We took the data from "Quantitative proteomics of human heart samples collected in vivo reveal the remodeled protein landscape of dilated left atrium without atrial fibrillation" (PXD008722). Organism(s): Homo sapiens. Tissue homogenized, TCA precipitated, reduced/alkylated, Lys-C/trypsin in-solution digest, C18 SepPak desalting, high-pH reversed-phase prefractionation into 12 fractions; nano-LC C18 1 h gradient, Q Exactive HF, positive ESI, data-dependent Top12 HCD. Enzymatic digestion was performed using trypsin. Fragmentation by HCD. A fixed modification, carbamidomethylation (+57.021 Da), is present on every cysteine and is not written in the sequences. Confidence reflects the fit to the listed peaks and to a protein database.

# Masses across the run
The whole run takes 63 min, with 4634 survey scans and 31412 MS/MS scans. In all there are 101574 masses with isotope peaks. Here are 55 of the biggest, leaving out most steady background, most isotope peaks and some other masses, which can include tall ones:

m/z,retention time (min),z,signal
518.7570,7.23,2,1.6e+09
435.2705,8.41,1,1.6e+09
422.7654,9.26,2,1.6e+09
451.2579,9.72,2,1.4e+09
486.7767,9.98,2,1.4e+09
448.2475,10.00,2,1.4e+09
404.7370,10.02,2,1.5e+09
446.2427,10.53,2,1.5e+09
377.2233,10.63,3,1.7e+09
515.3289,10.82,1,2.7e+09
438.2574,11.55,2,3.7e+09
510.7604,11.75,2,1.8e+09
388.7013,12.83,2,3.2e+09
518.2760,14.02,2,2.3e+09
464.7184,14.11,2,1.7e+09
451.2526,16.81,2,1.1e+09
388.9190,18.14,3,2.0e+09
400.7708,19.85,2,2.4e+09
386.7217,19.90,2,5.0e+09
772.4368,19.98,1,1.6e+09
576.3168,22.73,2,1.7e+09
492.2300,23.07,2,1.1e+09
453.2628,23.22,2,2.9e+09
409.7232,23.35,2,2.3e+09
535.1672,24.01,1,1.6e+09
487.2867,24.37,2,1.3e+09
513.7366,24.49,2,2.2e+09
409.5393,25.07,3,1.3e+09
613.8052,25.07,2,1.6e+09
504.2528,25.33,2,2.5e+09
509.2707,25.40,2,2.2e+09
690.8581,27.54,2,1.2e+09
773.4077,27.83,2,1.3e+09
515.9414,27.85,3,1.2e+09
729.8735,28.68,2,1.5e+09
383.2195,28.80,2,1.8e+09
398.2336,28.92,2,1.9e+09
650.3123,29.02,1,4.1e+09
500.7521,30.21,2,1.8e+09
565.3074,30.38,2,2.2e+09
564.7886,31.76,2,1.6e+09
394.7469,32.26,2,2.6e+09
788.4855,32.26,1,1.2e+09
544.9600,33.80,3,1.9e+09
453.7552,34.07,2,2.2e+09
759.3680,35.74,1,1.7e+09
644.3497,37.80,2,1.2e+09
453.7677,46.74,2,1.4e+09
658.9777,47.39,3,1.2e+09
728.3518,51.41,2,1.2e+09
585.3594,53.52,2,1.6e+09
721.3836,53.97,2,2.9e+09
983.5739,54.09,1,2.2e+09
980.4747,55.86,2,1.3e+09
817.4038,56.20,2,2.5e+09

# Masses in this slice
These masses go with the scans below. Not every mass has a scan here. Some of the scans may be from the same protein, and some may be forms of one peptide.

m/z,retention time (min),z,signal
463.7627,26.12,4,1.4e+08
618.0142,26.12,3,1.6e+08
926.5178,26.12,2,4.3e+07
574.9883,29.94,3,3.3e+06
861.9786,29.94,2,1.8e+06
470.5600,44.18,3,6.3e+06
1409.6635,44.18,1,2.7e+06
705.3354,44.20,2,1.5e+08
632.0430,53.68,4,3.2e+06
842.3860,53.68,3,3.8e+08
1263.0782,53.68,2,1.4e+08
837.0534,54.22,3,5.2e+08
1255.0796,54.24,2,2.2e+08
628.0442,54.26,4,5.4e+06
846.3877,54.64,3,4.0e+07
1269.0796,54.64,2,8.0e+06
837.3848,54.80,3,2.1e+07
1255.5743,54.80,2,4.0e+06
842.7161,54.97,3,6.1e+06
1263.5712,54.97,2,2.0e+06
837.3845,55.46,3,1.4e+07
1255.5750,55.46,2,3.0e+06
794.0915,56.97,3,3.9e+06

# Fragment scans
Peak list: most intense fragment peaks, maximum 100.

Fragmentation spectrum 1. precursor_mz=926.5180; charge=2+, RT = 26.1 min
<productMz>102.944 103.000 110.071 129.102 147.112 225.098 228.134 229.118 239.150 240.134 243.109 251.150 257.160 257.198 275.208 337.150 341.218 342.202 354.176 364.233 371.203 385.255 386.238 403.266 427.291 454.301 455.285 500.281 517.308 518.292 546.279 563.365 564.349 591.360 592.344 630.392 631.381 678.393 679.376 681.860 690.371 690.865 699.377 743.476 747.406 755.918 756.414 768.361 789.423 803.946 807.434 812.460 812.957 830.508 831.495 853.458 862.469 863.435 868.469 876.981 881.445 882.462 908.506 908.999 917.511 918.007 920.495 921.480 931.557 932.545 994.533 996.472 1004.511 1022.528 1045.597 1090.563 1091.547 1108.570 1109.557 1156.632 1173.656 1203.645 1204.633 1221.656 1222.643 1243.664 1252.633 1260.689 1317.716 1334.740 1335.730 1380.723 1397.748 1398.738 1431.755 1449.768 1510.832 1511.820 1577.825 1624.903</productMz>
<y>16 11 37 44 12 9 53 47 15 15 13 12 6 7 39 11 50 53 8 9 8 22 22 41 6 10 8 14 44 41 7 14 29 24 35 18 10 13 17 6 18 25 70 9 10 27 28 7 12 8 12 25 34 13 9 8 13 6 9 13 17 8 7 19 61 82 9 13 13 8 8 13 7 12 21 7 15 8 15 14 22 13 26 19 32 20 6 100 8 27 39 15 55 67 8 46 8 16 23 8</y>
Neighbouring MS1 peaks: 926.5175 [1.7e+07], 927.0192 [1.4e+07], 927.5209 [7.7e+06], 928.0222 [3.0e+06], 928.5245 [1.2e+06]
ID: VQ[Deamidated]LLHSQNTSLINQKK (95%)
Source protein: Myosin-6 (MYH6, P13533) (or a close relative)
Assignments:
147.112: y1
275.208: y2
403.266: y3
517.308: y4
630.392: y5
743.476: y6
830.508: y7
931.557: y8
1045.597: y9
1173.656: y10
1260.689: y11
1397.748: y12
699.377: y12++
1510.832: y13
755.918: y13++
812.460: y14++
876.981: y15++
229.118: b2
342.202: b3
455.285: b4
592.344: b5
679.376: b6
807.434: b7
921.480: b8
1022.528: b9
1109.557: b10
1222.643: b11
1335.730: b12
1449.768: b13
1577.825: b14
789.423: b14++
853.458: b15++
129.102: y1-H2O
257.198: y2-H2O
385.255: y3-H2O
386.238: y3-NH3
500.281: y4-NH3
1156.632: y10-NH3
1243.664: y11-NH3
1380.723: y12-NH3
690.371: y12-H2O++
690.865: y12-NH3++
747.406: y13-NH3++
803.946: y14-NH3++
868.469: y15-NH3++
1004.511: b9-H2O
1091.547: b10-H2O
546.279: b10-H2O++
1204.633: b11-H2O
1317.716: b12-H2O
1431.755: b13-H2O
427.291: a4
564.349: a5
994.533: a9
917.511: precursor-H2O++
918.007: precursor-NH3++
225.098: int. HS
228.134: int. IN
243.109: int. QN
251.150: int. LH
257.160: int. QK
341.218: int. LIN
364.233: int. LLH
371.203: int. NQK
110.071: imm(H)
756.414: y13++ isotope
812.957: y14++ isotope

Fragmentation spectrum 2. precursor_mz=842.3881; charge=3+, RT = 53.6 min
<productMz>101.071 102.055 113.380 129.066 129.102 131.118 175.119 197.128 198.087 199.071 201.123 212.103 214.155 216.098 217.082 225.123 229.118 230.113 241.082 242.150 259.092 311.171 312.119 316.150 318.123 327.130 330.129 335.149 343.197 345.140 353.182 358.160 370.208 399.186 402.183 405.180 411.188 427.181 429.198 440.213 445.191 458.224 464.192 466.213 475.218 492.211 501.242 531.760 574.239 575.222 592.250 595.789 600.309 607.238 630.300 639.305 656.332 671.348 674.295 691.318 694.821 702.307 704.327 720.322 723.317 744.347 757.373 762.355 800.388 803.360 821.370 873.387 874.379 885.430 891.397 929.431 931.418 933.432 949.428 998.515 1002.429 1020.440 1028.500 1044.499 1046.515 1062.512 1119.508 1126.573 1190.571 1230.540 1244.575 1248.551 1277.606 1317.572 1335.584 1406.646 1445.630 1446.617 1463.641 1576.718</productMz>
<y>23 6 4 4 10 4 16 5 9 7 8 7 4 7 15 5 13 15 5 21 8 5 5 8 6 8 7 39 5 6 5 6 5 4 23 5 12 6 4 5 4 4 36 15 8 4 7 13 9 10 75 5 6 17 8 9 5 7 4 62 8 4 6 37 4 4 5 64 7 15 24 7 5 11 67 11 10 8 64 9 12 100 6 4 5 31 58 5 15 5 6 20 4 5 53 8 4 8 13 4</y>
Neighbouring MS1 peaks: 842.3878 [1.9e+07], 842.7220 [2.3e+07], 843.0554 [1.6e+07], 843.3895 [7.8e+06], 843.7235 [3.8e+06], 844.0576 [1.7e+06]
ID: KM[Oxidation]ESDLTQLQSEVEEAVQECR (99%)
Source protein: Myosin-6 (MYH6, P13533)
Assignments:
175.119: y1
335.149: y2
464.192: y3
592.250: y4
691.318: y5
762.355: y6
891.397: y7
1020.440: y8
1119.508: y9
1248.551: y10
1335.584: y11
1463.641: y12
1576.718: y13
405.180: b3
492.211: b4
607.238: b5
720.322: b6
821.370: b7
411.188: b7++
949.428: b8
475.218: b8++
1062.512: b9
531.760: b9++
1190.571: b10
595.789: b10++
1277.606: b11
639.305: b11++
1406.646: b12
318.123: y2-NH3
574.239: y4-H2O
575.222: y4-NH3
674.295: y5-NH3
744.347: y6-H2O
873.387: y7-H2O
874.379: y7-NH3
1002.429: y8-H2O
1230.540: y10-H2O
1317.572: y11-H2O
1445.630: y12-H2O
1446.617: y12-NH3
723.317: y12-H2O++
702.307: b6-H2O
757.373: b7-CH4SO
803.360: b7-H2O
402.183: b7-H2O++
885.430: b8-CH4SO
931.418: b8-H2O
466.213: b8-H2O++
998.515: b9-CH4SO
1044.499: b9-H2O
1126.573: b10-CH4SO
630.300: b11-H2O++
694.821: b12-H2O++
198.087: int. QS-H2O
199.071: int. ES-H2O
201.123: int. DL-CO
212.103: int. TQ-H2O
214.155: int. QL-CO
216.098: int. QS
217.082: int. ES
229.118: int. DL
230.113: int. TQ
241.082: int. EE-H2O
242.150: int. QL
259.092: int. EE
312.119: int. EEA-H2O
316.150: int. SDL
327.130: int. QSE-H2O
330.129: int. EEA
343.197: int. LTQ
345.140: int. QSE
358.160: int. EVE
370.208: int. QLQ
429.198: int. VEEA
445.191: int. ESDL
458.224: int. DLTQ
101.071: imm(Q)
102.055: imm(E)

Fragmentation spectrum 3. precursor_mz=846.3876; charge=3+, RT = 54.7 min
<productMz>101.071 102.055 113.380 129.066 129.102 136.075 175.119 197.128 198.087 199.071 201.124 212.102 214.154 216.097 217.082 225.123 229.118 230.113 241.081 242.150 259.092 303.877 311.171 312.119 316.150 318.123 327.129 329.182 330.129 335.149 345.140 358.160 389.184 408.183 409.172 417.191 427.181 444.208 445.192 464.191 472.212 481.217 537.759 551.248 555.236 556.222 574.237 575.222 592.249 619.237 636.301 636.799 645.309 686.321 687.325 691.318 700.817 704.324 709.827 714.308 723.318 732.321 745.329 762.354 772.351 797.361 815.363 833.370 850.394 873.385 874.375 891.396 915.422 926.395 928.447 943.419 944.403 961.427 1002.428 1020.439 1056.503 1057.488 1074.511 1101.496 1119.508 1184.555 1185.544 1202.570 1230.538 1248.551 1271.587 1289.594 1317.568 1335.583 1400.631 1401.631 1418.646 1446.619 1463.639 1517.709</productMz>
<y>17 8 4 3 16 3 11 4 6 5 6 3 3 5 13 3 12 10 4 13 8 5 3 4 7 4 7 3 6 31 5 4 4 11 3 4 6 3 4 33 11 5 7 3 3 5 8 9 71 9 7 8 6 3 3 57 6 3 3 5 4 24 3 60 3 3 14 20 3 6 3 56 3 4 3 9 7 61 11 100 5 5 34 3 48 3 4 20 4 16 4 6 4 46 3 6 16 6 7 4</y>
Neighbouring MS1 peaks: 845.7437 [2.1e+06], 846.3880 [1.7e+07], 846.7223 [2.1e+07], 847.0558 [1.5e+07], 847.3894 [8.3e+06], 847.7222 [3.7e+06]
Relative to scan 2, the neutral mass is about 12.00 Da heavier. Shared peaks include that scan's y5, y6, y7, y8, y9, y10, y11 and y12. Shifted by that mass, divided by the ion's charge: that scan's b5 to 619.237, b6 to 732.321, b7 to 833.370, b7++ to 417.191, b8 to 961.427.
ID: KMES[Formyl]DLTQLQSEVEEAVQECR (85%); or something unlisted (15%)
Source protein: Myosin-6 (MYH6, P13533)
Assignments:
175.119: y1
335.149: y2
464.191: y3
592.249: y4
691.318: y5
762.354: y6
891.396: y7
1020.439: y8
1119.508: y9
1248.551: y10
1335.583: y11
1463.639: y12
389.184: b3
619.237: b5
732.321: b6
833.370: b7
417.191: b7++
961.427: b8
481.217: b8++
1074.511: b9
537.759: b9++
1202.570: b10
1289.594: b11
645.309: b11++
1418.646: b12
709.827: b12++
1517.709: b13
318.123: y2-NH3
574.237: y4-H2O
575.222: y4-NH3
745.329: y6-NH3
873.385: y7-H2O
874.375: y7-NH3
1002.428: y8-H2O
1101.496: y9-H2O
551.248: y9-H2O++
1230.538: y10-H2O
1317.568: y11-H2O
1446.619: y12-NH3
723.318: y12-H2O++
714.308: b6-H2O
815.363: b7-H2O
408.183: b7-H2O++
943.419: b8-H2O
944.403: b8-NH3
472.212: b8-H2O++
1056.503: b9-H2O
1057.488: b9-NH3
1184.555: b10-H2O
1185.544: b10-NH3
1271.587: b11-H2O
636.301: b11-H2O++
1400.631: b12-H2O
700.817: b12-H2O++
704.324: a6
198.087: int. QS-H2O
199.071: int. SE-H2O
201.124: int. DL-CO
212.102: int. TQ-H2O
214.154: int. QL-CO
216.097: int. QS
217.082: int. SE
229.118: int. DL
230.113: int. TQ
241.081: int. EE-H2O
242.150: int. QL
259.092: int. EE
311.171: int. LQS-H2O
312.119: int. EEA-H2O
316.150: int. SEV
327.129: int. QSE-H2O
329.182: int. LQS
330.129: int. EEA
345.140: int. QSE
358.160: int. EVE
444.208: int. QSEV
445.192: int. S[Formyl]DLT
101.071: imm(Q)
102.055: imm(E)
636.799: b11-H2O++ isotope
1401.631: b12-H2O isotope

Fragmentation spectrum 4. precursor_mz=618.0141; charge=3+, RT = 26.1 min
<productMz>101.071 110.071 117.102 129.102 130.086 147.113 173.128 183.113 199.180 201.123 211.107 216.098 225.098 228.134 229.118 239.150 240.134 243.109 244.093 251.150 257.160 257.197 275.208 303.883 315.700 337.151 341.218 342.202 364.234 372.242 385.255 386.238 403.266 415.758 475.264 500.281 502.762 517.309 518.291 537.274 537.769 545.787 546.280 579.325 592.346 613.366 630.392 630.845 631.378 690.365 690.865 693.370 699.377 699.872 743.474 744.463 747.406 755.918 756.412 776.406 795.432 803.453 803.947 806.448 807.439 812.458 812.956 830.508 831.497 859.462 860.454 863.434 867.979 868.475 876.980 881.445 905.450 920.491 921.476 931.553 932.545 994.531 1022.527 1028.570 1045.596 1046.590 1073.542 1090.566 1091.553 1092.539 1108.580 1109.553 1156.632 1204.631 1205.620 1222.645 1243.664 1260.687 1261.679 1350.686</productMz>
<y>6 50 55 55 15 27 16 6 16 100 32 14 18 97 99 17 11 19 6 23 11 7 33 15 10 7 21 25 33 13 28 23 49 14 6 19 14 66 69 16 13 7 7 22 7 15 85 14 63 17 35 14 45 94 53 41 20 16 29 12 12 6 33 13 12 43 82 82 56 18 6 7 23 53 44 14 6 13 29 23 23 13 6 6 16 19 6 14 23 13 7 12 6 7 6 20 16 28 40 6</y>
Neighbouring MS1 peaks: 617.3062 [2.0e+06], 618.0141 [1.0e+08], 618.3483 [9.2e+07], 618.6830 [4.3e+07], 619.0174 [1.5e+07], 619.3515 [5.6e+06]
Same neutral mass as scan 1, in a different charge state and at about the same time. Shared peaks include that scan's y7, y8, y9, y11, y12++, y13++, y14++ and y15++.
ID: VQ[Deamidated]LLHSQNTSLINQKK (75%); or something unlisted (25%)
Source protein: Myosin-6 (MYH6, P13533) (or a close relative), if the peptide is right
Assignments:
147.113: y1
275.208: y2
403.266: y3
517.309: y4
630.392: y5
315.700: y5++
743.474: y6
372.242: y6++
830.508: y7
415.758: y7++
931.553: y8
1045.596: y9
1260.687: y11
630.845: y11++
699.377: y12++
755.918: y13++
812.458: y14++
876.980: y15++
229.118: b2
342.202: b3
592.346: b5
807.439: b7
921.476: b8
1022.527: b9
1109.553: b10
1222.645: b11
129.102: y1-H2O
130.086: y1-NH3
257.197: y2-H2O
385.255: y3-H2O
386.238: y3-NH3
500.281: y4-NH3
613.366: y5-NH3
1028.570: y9-NH3
1156.632: y10-NH3
1243.664: y11-NH3
690.365: y12-H2O++
690.865: y12-NH3++
747.406: y13-NH3++
803.453: y14-H2O++
803.947: y14-NH3++
867.979: y15-H2O++
868.475: y15-NH3++
211.107: b2-H2O
502.762: b9-H2O++
1091.553: b10-H2O
1092.539: b10-NH3
546.280: b10-H2O++
1204.631: b11-H2O
1205.620: b11-NH3
201.123: a2
994.531: a9
216.098: int. SQ
225.098: int. HS
228.134: int. IN
243.109: int. QN
251.150: int. LH
257.160: int. QK
341.218: int. LIN
364.234: int. LLH
101.071: imm(Q)
110.071: imm(H)
812.956: y14++ isotope
1261.679: y11 isotope

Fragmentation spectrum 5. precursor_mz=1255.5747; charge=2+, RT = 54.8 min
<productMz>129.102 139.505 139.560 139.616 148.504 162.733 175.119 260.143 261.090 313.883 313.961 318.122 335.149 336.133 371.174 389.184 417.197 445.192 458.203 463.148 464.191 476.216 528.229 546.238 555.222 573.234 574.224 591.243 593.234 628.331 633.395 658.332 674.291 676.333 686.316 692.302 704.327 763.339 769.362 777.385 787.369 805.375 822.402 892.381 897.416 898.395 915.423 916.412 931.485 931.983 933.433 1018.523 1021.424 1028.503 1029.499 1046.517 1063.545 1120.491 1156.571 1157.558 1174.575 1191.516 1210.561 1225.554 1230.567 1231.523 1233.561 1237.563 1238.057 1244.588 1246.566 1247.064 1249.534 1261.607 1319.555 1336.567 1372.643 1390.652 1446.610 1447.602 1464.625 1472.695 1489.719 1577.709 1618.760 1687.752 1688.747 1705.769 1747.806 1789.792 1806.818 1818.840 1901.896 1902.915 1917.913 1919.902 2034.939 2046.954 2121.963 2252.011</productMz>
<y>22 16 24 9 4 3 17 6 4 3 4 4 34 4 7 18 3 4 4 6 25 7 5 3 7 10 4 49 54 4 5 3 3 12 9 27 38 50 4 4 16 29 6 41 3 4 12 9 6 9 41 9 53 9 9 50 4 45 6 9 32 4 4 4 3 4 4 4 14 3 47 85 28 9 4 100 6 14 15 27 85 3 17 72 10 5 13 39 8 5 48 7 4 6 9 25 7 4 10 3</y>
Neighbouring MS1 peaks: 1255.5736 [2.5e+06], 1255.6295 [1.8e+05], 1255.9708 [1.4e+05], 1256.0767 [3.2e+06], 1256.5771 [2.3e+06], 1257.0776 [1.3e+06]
Compared with scan 2, this peptide measures about 15.01 Da lighter. The peaks in common include that scan's y1, y2 and y3.
ID: KMESDLTQLQSEVEEAVQ[Deamidated]ECR (99%)
Source protein: Myosin-6 (MYH6, P13533)
Assignments:
175.119: y1
335.149: y2
464.191: y3
593.234: y4
692.302: y5
763.339: y6
892.381: y7
1021.424: y8
1120.491: y9
1249.534: y10
1336.567: y11
1464.625: y12
1577.709: y13
1705.769: y14
1806.818: y15
1919.902: y16
2034.939: y17
2121.963: y18
1191.516: y20++
260.143: b2
389.184: b3
476.216: b4
591.243: b5
704.327: b6
805.375: b7
933.433: b8
1046.517: b9
1174.575: b10
1261.607: b11
1390.652: b12
1489.719: b13
1618.760: b14
1747.806: b15
1818.840: b16
1917.913: b17
2046.954: b18
318.122: y2-NH3
674.291: y5-H2O
1231.523: y10-H2O
1446.610: y12-H2O
1447.602: y12-NH3
1687.752: y14-H2O
1688.747: y14-NH3
1789.792: y15-NH3
1901.896: y16-H2O
371.174: b3-H2O
458.203: b4-H2O
573.234: b5-H2O
686.316: b6-H2O
787.369: b7-H2O
915.423: b8-H2O
916.412: b8-NH3
1028.503: b9-H2O
1029.499: b9-NH3
1156.571: b10-H2O
1157.558: b10-NH3
1244.588: b11-NH3
1372.643: b12-H2O
1472.695: b13-NH3
676.333: a6
777.385: a7
1018.523: a9
1246.566: precursor-H2O++
1247.064: precursor-NH3++
261.090: int. ME
417.197: int. SDLT
445.192: int. ESDL
463.148: int. MESD
1902.915: y16-H2O isotope

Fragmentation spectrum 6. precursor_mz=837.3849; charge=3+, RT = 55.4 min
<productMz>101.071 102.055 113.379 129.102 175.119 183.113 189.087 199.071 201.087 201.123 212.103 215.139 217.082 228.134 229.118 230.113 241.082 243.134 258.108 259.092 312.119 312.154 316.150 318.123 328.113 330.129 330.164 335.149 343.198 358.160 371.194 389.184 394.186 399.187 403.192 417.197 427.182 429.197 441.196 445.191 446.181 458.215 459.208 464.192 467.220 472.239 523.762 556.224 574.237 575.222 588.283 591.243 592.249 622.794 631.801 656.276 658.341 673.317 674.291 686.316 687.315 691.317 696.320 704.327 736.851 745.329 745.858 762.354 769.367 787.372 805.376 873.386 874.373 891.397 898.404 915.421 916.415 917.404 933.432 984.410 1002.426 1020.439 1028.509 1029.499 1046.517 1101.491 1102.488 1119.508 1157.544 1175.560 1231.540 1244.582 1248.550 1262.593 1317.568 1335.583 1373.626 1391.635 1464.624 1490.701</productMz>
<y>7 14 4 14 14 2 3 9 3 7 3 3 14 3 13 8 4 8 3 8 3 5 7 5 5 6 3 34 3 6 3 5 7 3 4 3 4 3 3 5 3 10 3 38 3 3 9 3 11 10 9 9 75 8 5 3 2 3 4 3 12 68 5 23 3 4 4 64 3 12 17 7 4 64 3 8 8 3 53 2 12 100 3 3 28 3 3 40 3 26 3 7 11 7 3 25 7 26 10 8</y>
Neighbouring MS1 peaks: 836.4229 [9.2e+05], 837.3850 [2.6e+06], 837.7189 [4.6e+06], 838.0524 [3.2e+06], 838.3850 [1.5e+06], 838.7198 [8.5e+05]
The same neutral mass as scan 5, in a different charge state. A modification may sit on another residue here, which would move the fragments between the two sites. Recurring here: that scan's b6, b7, b8, b9, y1, y2, y3 and y12.
ID: KMESDLTQLQ[Deamidated]SEVEEAVQECR (99%)
Source protein: Myosin-6 (MYH6, P13533)
Assignments:
175.119: y1
335.149: y2
464.192: y3
592.249: y4
691.317: y5
762.354: y6
891.397: y7
1020.439: y8
1119.508: y9
1248.550: y10
1335.583: y11
1464.624: y12
389.184: b3
591.243: b5
704.327: b6
805.376: b7
403.192: b7++
933.432: b8
467.220: b8++
1046.517: b9
523.762: b9++
1175.560: b10
588.283: b10++
1262.593: b11
631.801: b11++
1391.635: b12
696.320: b12++
1490.701: b13
745.858: b13++
318.123: y2-NH3
446.181: y3-H2O
574.237: y4-H2O
575.222: y4-NH3
674.291: y5-NH3
745.329: y6-NH3
873.386: y7-H2O
874.373: y7-NH3
1002.426: y8-H2O
1101.491: y9-H2O
1102.488: y9-NH3
1317.568: y11-H2O
686.316: b6-H2O
394.186: b7-H2O++
915.421: b8-H2O
916.415: b8-NH3
1028.509: b9-H2O
1029.499: b9-NH3
1157.544: b10-H2O
1244.582: b11-H2O
622.794: b11-H2O++
1373.626: b12-H2O
736.851: b13-H2O++
189.087: int. ES-CO
199.071: int. ES-H2O
201.087: int. EA
201.123: int. DL-CO
212.103: int. TQ-H2O
215.139: int. LT
217.082: int. ES
228.134: int. VQ
229.118: int. DL
230.113: int. TQ
241.082: int. EE-H2O
243.134: int. LQ[Deamidated]
258.108: int. QE
259.092: int. EE
312.119: int. EEA-H2O
312.154: int. DLT-H2O
316.150: int. SDL
330.129: int. EEA
330.164: int. DLT
343.198: int. LTQ
358.160: int. EVE
371.194: int. QLQ[Deamidated]
417.197: int. SDLT
429.197: int. VEEA
445.191: int. ESDL
459.208: int. LQ[Deamidated]SE
472.239: int. TQLQ[Deamidated]
101.071: imm(Q)
102.055: imm(E)

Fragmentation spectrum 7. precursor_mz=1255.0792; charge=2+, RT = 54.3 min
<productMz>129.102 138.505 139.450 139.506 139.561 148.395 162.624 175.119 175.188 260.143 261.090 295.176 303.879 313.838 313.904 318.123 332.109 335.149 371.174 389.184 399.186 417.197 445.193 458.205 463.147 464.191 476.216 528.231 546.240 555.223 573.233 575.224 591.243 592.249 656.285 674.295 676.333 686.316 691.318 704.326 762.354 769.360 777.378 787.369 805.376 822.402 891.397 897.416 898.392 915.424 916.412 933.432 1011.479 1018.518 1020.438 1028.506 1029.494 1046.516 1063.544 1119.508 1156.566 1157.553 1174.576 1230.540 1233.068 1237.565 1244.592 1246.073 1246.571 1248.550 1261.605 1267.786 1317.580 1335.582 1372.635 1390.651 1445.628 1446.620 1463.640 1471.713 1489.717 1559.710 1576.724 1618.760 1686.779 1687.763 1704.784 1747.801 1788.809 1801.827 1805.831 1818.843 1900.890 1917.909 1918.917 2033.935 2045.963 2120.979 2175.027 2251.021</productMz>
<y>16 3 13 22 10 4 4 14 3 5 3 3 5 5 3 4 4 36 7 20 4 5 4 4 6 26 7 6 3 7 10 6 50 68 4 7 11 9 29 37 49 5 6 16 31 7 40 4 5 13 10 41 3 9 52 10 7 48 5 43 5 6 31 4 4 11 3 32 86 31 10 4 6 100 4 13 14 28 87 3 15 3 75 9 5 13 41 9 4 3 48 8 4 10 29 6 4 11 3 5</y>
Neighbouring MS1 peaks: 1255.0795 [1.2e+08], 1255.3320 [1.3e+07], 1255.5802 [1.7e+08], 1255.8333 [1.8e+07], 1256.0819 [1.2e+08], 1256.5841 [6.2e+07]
Against scan 6, this peptide measures about 0.99 Da lighter. Recurring here: scan 6's y4, y5, y6, y7, y8, y9, y10 and y11. Shifted by that mass: that scan's b10 to 1174.576, b11 to 1261.605, b12 to 1390.651, b13 to 1489.717, y12 to 1463.640.
ID: KMESDLTQLQSEVEEAVQECR (99%)
Source protein: Myosin-6 (MYH6, P13533)
Assignments:
175.119: y1
335.149: y2
464.191: y3
592.249: y4
691.318: y5
762.354: y6
891.397: y7
1020.438: y8
1119.508: y9
1248.550: y10
1335.582: y11
1463.640: y12
1576.724: y13
1704.784: y14
1805.831: y15
1918.917: y16
2033.935: y17
2120.979: y18
260.143: b2
389.184: b3
476.216: b4
591.243: b5
704.326: b6
805.376: b7
933.432: b8
1046.516: b9
1174.576: b10
1261.605: b11
1390.651: b12
1489.717: b13
1618.760: b14
1747.801: b15
1818.843: b16
1917.909: b17
2045.963: b18
318.123: y2-NH3
575.224: y4-NH3
674.295: y5-NH3
1230.540: y10-H2O
1317.580: y11-H2O
1445.628: y12-H2O
1446.620: y12-NH3
1559.710: y13-NH3
1686.779: y14-H2O
1687.763: y14-NH3
1788.809: y15-NH3
371.174: b3-H2O
458.205: b4-H2O
573.233: b5-H2O
686.316: b6-H2O
787.369: b7-H2O
915.424: b8-H2O
916.412: b8-NH3
1028.506: b9-H2O
1029.494: b9-NH3
1156.566: b10-H2O
1157.553: b10-NH3
1372.635: b12-H2O
1471.713: b13-H2O
1801.827: b16-NH3
1900.890: b17-NH3
676.333: a6
777.378: a7
1018.518: a9
1246.073: precursor-H2O++
1246.571: precursor-NH3++
261.090: int. ME
332.109: int. ESD
417.197: int. SDLT
445.193: int. ESDL
463.147: int. MESD

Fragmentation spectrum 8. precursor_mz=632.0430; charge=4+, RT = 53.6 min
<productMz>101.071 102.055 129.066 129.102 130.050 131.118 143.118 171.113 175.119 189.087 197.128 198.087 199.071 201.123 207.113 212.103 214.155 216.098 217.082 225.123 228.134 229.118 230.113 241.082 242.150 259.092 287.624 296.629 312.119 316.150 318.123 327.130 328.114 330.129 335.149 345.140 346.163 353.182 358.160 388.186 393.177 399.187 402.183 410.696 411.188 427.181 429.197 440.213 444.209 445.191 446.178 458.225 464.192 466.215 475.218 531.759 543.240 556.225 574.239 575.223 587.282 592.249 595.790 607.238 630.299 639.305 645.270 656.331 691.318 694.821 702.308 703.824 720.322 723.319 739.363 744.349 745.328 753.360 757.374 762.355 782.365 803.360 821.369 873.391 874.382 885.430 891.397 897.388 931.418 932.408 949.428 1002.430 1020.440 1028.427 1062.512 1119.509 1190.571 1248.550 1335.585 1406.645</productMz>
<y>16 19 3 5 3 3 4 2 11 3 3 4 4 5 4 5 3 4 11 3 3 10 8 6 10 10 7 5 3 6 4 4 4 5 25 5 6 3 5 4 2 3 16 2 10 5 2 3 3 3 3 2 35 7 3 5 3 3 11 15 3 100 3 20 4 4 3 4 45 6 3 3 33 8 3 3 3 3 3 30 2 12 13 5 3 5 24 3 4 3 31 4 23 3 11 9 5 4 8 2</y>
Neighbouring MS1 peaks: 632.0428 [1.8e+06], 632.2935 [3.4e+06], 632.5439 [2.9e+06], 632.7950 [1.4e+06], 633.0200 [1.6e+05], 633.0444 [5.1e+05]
Same neutral mass as scan 2, at another charge and at about the same time. Recurring here: scan 2's y4, y5, y6, y7, y8, y9, y10 and y11.
ID: KM[Oxidation]ESDLTQLQSEVEEAVQECR (99%)
Source protein: Myosin-6 (MYH6, P13533)
Assignments:
175.119: y1
335.149: y2
464.192: y3
592.249: y4
296.629: y4++
691.318: y5
346.163: y5++
762.355: y6
891.397: y7
1020.440: y8
1119.509: y9
1248.550: y10
1335.585: y11
607.238: b5
720.322: b6
821.369: b7
411.188: b7++
949.428: b8
475.218: b8++
1062.512: b9
531.759: b9++
1190.571: b10
595.790: b10++
639.305: b11++
1406.645: b12
703.824: b12++
753.360: b13++
318.123: y2-NH3
446.178: y3-H2O
574.239: y4-H2O
575.223: y4-NH3
287.624: y4-H2O++
744.349: y6-H2O
745.328: y6-NH3
873.391: y7-H2O
1002.430: y8-H2O
723.319: y12-H2O++
543.240: b5-CH4SO
702.308: b6-H2O
757.374: b7-CH4SO
803.360: b7-H2O
402.183: b7-H2O++
885.430: b8-CH4SO
931.418: b8-H2O
932.408: b8-NH3
466.215: b8-H2O++
630.299: b11-H2O++
694.821: b12-H2O++
143.118: int. AV-CO
171.113: int. AV
189.087: int. ES-CO
198.087: int. QS-H2O
199.071: int. ES-H2O
201.123: int. DL-CO
212.103: int. TQ-H2O
214.155: int. QL-CO
216.098: int. QS
217.082: int. ES
228.134: int. VQ
229.118: int. DL
230.113: int. TQ
241.082: int. EE-H2O
242.150: int. QL
259.092: int. EE
312.119: int. EEA-H2O
316.150: int. SDL
327.130: int. QSE-H2O
330.129: int. EEA
345.140: int. QSE
358.160: int. EVE
429.197: int. VEEA
444.209: int. QSEV
445.191: int. ESDL
458.225: int. DLTQ
101.071: imm(Q)
102.055: imm(E)

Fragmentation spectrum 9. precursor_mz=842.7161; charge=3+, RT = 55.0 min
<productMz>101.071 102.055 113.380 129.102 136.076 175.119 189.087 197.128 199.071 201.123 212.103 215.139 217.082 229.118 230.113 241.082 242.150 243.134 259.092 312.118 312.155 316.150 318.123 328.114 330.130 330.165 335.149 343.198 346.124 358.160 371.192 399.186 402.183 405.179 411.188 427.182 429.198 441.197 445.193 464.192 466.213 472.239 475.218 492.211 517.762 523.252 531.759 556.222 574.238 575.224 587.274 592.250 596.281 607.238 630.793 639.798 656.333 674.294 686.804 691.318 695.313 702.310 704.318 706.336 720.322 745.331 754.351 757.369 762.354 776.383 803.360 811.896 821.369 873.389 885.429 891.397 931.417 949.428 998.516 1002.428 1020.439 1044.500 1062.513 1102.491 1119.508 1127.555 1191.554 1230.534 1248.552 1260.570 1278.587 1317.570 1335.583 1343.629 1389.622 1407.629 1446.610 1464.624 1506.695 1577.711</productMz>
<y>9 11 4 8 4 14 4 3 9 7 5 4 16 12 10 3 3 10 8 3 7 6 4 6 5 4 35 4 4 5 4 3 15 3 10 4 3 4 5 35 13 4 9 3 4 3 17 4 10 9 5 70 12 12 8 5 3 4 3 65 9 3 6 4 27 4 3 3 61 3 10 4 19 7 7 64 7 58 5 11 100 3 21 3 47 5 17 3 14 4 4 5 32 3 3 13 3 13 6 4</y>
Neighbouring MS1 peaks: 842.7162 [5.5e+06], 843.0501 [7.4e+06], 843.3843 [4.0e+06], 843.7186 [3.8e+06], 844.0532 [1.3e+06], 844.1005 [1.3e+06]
Relative to scan 8, this peptide measures about 0.98 Da heavier. Recurring here: scan 8's y4, y5, y6, y7, y8, y9, y10 and y11. Shifted by that mass, divided by the ion's charge: that scan's b10 to 1191.554, b10++ to 596.281, b11++ to 639.798, b12 to 1407.629, b12++ to 704.318.
ID: KM[Oxidation]ESDLTQLQ[Deamidated]SEVEEAVQECR (99%)
Source protein: Myosin-6 (MYH6, P13533)
Assignments:
175.119: y1
335.149: y2
464.192: y3
592.250: y4
691.318: y5
762.354: y6
891.397: y7
1020.439: y8
1119.508: y9
1248.552: y10
1335.583: y11
1464.624: y12
1577.711: y13
405.179: b3
492.211: b4
607.238: b5
720.322: b6
821.369: b7
411.188: b7++
949.428: b8
475.218: b8++
1062.513: b9
531.759: b9++
1191.554: b10
596.281: b10++
1278.587: b11
639.798: b11++
1407.629: b12
704.318: b12++
1506.695: b13
318.123: y2-NH3
574.238: y4-H2O
575.224: y4-NH3
674.294: y5-NH3
745.331: y6-NH3
873.389: y7-H2O
1002.428: y8-H2O
1102.491: y9-NH3
1230.534: y10-H2O
1317.570: y11-H2O
1446.610: y12-H2O
702.310: b6-H2O
757.369: b7-CH4SO
803.360: b7-H2O
402.183: b7-H2O++
885.429: b8-CH4SO
931.417: b8-H2O
466.213: b8-H2O++
998.516: b9-CH4SO
1044.500: b9-H2O
1127.555: b10-CH4SO
587.274: b10-H2O++
1260.570: b11-H2O
630.793: b11-H2O++
1343.629: b12-CH4SO
1389.622: b12-H2O
695.313: b12-H2O++
189.087: int. ES-CO
197.128: int. LT-H2O
199.071: int. ES-H2O
201.123: int. DL-CO
212.103: int. TQ-H2O
215.139: int. LT
217.082: int. ES
229.118: int. DL
230.113: int. TQ
241.082: int. EE-H2O
242.150: int. QL
243.134: int. LQ[Deamidated]
259.092: int. EE
312.118: int. EEA-H2O
312.155: int. DLT-H2O
316.150: int. SDL
328.114: int. Q[Deamidated]SE-H2O
330.130: int. EEA
330.165: int. DLT
343.198: int. LTQ
346.124: int. Q[Deamidated]SE
358.160: int. EVE
371.192: int. QLQ[Deamidated]
429.198: int. VEEA
445.193: int. ESDL
472.239: int. TQLQ[Deamidated]
101.071: imm(Q)
102.055: imm(E)

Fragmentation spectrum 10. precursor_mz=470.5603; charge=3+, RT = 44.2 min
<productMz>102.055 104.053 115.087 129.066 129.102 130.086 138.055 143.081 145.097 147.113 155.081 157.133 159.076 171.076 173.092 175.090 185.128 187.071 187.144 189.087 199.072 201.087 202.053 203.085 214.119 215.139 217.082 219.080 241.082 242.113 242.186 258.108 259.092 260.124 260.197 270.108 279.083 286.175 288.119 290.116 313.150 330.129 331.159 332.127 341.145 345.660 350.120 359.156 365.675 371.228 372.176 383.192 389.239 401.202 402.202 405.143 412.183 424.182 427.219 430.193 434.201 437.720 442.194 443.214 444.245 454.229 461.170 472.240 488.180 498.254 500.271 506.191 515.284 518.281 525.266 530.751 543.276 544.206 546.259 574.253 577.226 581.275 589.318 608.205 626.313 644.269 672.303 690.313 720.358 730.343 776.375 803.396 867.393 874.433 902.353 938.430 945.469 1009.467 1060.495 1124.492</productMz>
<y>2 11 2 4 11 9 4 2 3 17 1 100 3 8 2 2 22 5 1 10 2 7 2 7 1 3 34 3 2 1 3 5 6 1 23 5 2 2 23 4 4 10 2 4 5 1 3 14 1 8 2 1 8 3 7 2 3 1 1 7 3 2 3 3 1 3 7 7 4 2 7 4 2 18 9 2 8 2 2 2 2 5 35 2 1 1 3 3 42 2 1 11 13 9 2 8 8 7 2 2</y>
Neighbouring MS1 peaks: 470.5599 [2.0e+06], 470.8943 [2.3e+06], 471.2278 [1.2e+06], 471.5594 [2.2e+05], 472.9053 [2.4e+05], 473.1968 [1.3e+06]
ID: AITDAAM[Oxidation]MAEELK (99%)
Source protein: Myosin-6 (MYH6, P13533) (or a close relative)
Assignments:
147.113: y1
260.197: y2
389.239: y3
518.281: y4
589.318: y5
720.358: y6
867.393: y7
434.201: y7++
938.430: y8
1009.467: y9
1124.492: y10
185.128: b2
286.175: b3
401.202: b4
472.240: b5
543.276: b6
690.313: b7
129.102: y1-H2O
130.086: y1-NH3
242.186: y2-H2O
371.228: y3-H2O
500.271: y4-H2O
803.396: y7-CH4SO
402.202: y7-CH4SO++
874.433: y8-CH4SO
945.469: y9-CH4SO
1060.495: y10-CH4SO
383.192: b4-H2O
454.229: b5-H2O
525.266: b6-H2O
626.313: b7-CH4SO
672.303: b7-H2O
157.133: a2
444.245: a5
515.284: a6
115.087: int. AA-CO
143.081: int. AA
159.076: int. DA-CO
173.092: int. AE-CO
175.090: int. MA-CO
187.071: int. DA
187.144: int. IT-CO
189.087: int. TD-CO
199.072: int. TD-H2O
201.087: int. AE
203.085: int. MA
215.139: int. IT
217.082: int. TD
219.080: int. AM[Oxidation]
241.082: int. EE-H2O
258.108: int. DAA
259.092: int. EE
270.108: int. TDA-H2O
279.083: int. M[Oxidation]M
288.119: int. TDA
290.116: int. AAM[Oxidation]
330.129: int. AEE
332.127: int. MAE
350.120: int. AM[Oxidation]M
359.156: int. TDAA
372.176: int. EEL
405.143: int. DAAM[Oxidation]
443.214: int. AEEL
461.170: int. MAEE
102.055: imm(E)
104.053: imm(M)

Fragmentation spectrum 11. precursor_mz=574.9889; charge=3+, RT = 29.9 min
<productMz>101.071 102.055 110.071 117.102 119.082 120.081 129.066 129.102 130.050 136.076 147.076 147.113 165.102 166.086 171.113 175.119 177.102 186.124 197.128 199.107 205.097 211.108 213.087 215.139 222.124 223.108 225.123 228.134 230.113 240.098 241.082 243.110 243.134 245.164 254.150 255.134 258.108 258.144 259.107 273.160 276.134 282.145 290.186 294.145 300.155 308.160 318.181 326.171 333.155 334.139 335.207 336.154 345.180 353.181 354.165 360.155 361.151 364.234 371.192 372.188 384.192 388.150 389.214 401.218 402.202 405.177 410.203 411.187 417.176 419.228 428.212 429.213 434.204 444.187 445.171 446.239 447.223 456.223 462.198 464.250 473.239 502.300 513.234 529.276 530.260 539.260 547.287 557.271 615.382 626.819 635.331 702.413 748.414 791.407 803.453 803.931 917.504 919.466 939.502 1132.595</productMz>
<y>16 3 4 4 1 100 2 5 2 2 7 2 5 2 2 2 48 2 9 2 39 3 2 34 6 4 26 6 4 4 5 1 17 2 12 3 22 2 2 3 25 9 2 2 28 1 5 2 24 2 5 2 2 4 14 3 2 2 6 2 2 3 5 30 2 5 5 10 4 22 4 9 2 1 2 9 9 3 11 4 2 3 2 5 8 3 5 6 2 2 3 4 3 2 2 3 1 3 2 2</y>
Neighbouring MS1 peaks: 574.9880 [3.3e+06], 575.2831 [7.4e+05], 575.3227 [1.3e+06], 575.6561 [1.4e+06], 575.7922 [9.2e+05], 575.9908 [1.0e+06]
ID: VQLLHSQNTSLINQK (90%)
Source protein: Myosin-6 (MYH6, P13533) (or a close relative)
Assignments:
147.113: y1
389.214: y3
502.300: y4
615.382: y5
702.413: y6
917.504: y8
1132.595: y10
635.331: y11++
748.414: y13++
228.134: b2
129.102: y1-H2O
258.144: y2-NH3
372.188: y3-NH3
626.819: y11-NH3++
803.931: y14-NH3++
211.108: b2-NH3
101.071: imm(Q)
110.071: imm(H)

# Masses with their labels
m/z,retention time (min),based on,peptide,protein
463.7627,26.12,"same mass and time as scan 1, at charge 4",VQ[Deamidated]LLHSQNTSLINQKK,MYH6 (or a close relative)
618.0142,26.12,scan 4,VQ[Deamidated]LLHSQNTSLINQKK (uncertain),"MYH6 (or a close relative), if the peptide is right"
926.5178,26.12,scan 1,VQ[Deamidated]LLHSQNTSLINQKK,MYH6 (or a close relative)
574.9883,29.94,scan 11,VQLLHSQNTSLINQK,MYH6 (or a close relative)
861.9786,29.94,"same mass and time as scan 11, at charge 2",VQLLHSQNTSLINQK,MYH6 (or a close relative)
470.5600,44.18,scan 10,AITDAAM[Oxidation]MAEELK,MYH6 (or a close relative)
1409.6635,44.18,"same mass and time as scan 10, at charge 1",AITDAAM[Oxidation]MAEELK,MYH6 (or a close relative)
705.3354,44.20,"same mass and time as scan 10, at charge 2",AITDAAM[Oxidation]MAEELK,MYH6 (or a close relative)
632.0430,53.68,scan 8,KM[Oxidation]ESDLTQLQSEVEEAVQECR,MYH6
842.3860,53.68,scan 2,KM[Oxidation]ESDLTQLQSEVEEAVQECR,MYH6
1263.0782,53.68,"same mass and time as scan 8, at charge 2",KM[Oxidation]ESDLTQLQSEVEEAVQECR,MYH6
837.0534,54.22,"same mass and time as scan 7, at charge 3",KMESDLTQLQSEVEEAVQECR,MYH6
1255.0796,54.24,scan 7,KMESDLTQLQSEVEEAVQECR,MYH6
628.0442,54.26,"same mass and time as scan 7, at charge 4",KMESDLTQLQSEVEEAVQECR,MYH6
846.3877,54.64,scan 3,KMES[Formyl]DLTQLQSEVEEAVQECR,MYH6
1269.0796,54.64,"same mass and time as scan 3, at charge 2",KMES[Formyl]DLTQLQSEVEEAVQECR,MYH6
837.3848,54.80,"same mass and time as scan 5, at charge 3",KMESDLTQLQSEVEEAVQ[Deamidated]ECR,MYH6
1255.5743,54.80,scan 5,KMESDLTQLQSEVEEAVQ[Deamidated]ECR,MYH6
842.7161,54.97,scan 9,KM[Oxidation]ESDLTQLQ[Deamidated]SEVEEAVQECR,MYH6
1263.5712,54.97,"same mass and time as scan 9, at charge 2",KM[Oxidation]ESDLTQLQ[Deamidated]SEVEEAVQECR,MYH6
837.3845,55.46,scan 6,KMESDLTQLQ[Deamidated]SEVEEAVQECR,MYH6
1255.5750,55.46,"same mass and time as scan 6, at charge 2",KMESDLTQLQ[Deamidated]SEVEEAVQECR,MYH6
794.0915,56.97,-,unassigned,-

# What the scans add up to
- Scans 1, 2, 3, 5, 6, 7, 8, 9, 10 and 11: 4 peptides of Myosin-6 (MYH6, P13533). These scans cover residues 1715-1751 and 1760-1772 of its 1939 residues. 3 of the peptides could also come from a close relative. Scan 4 may belong here too.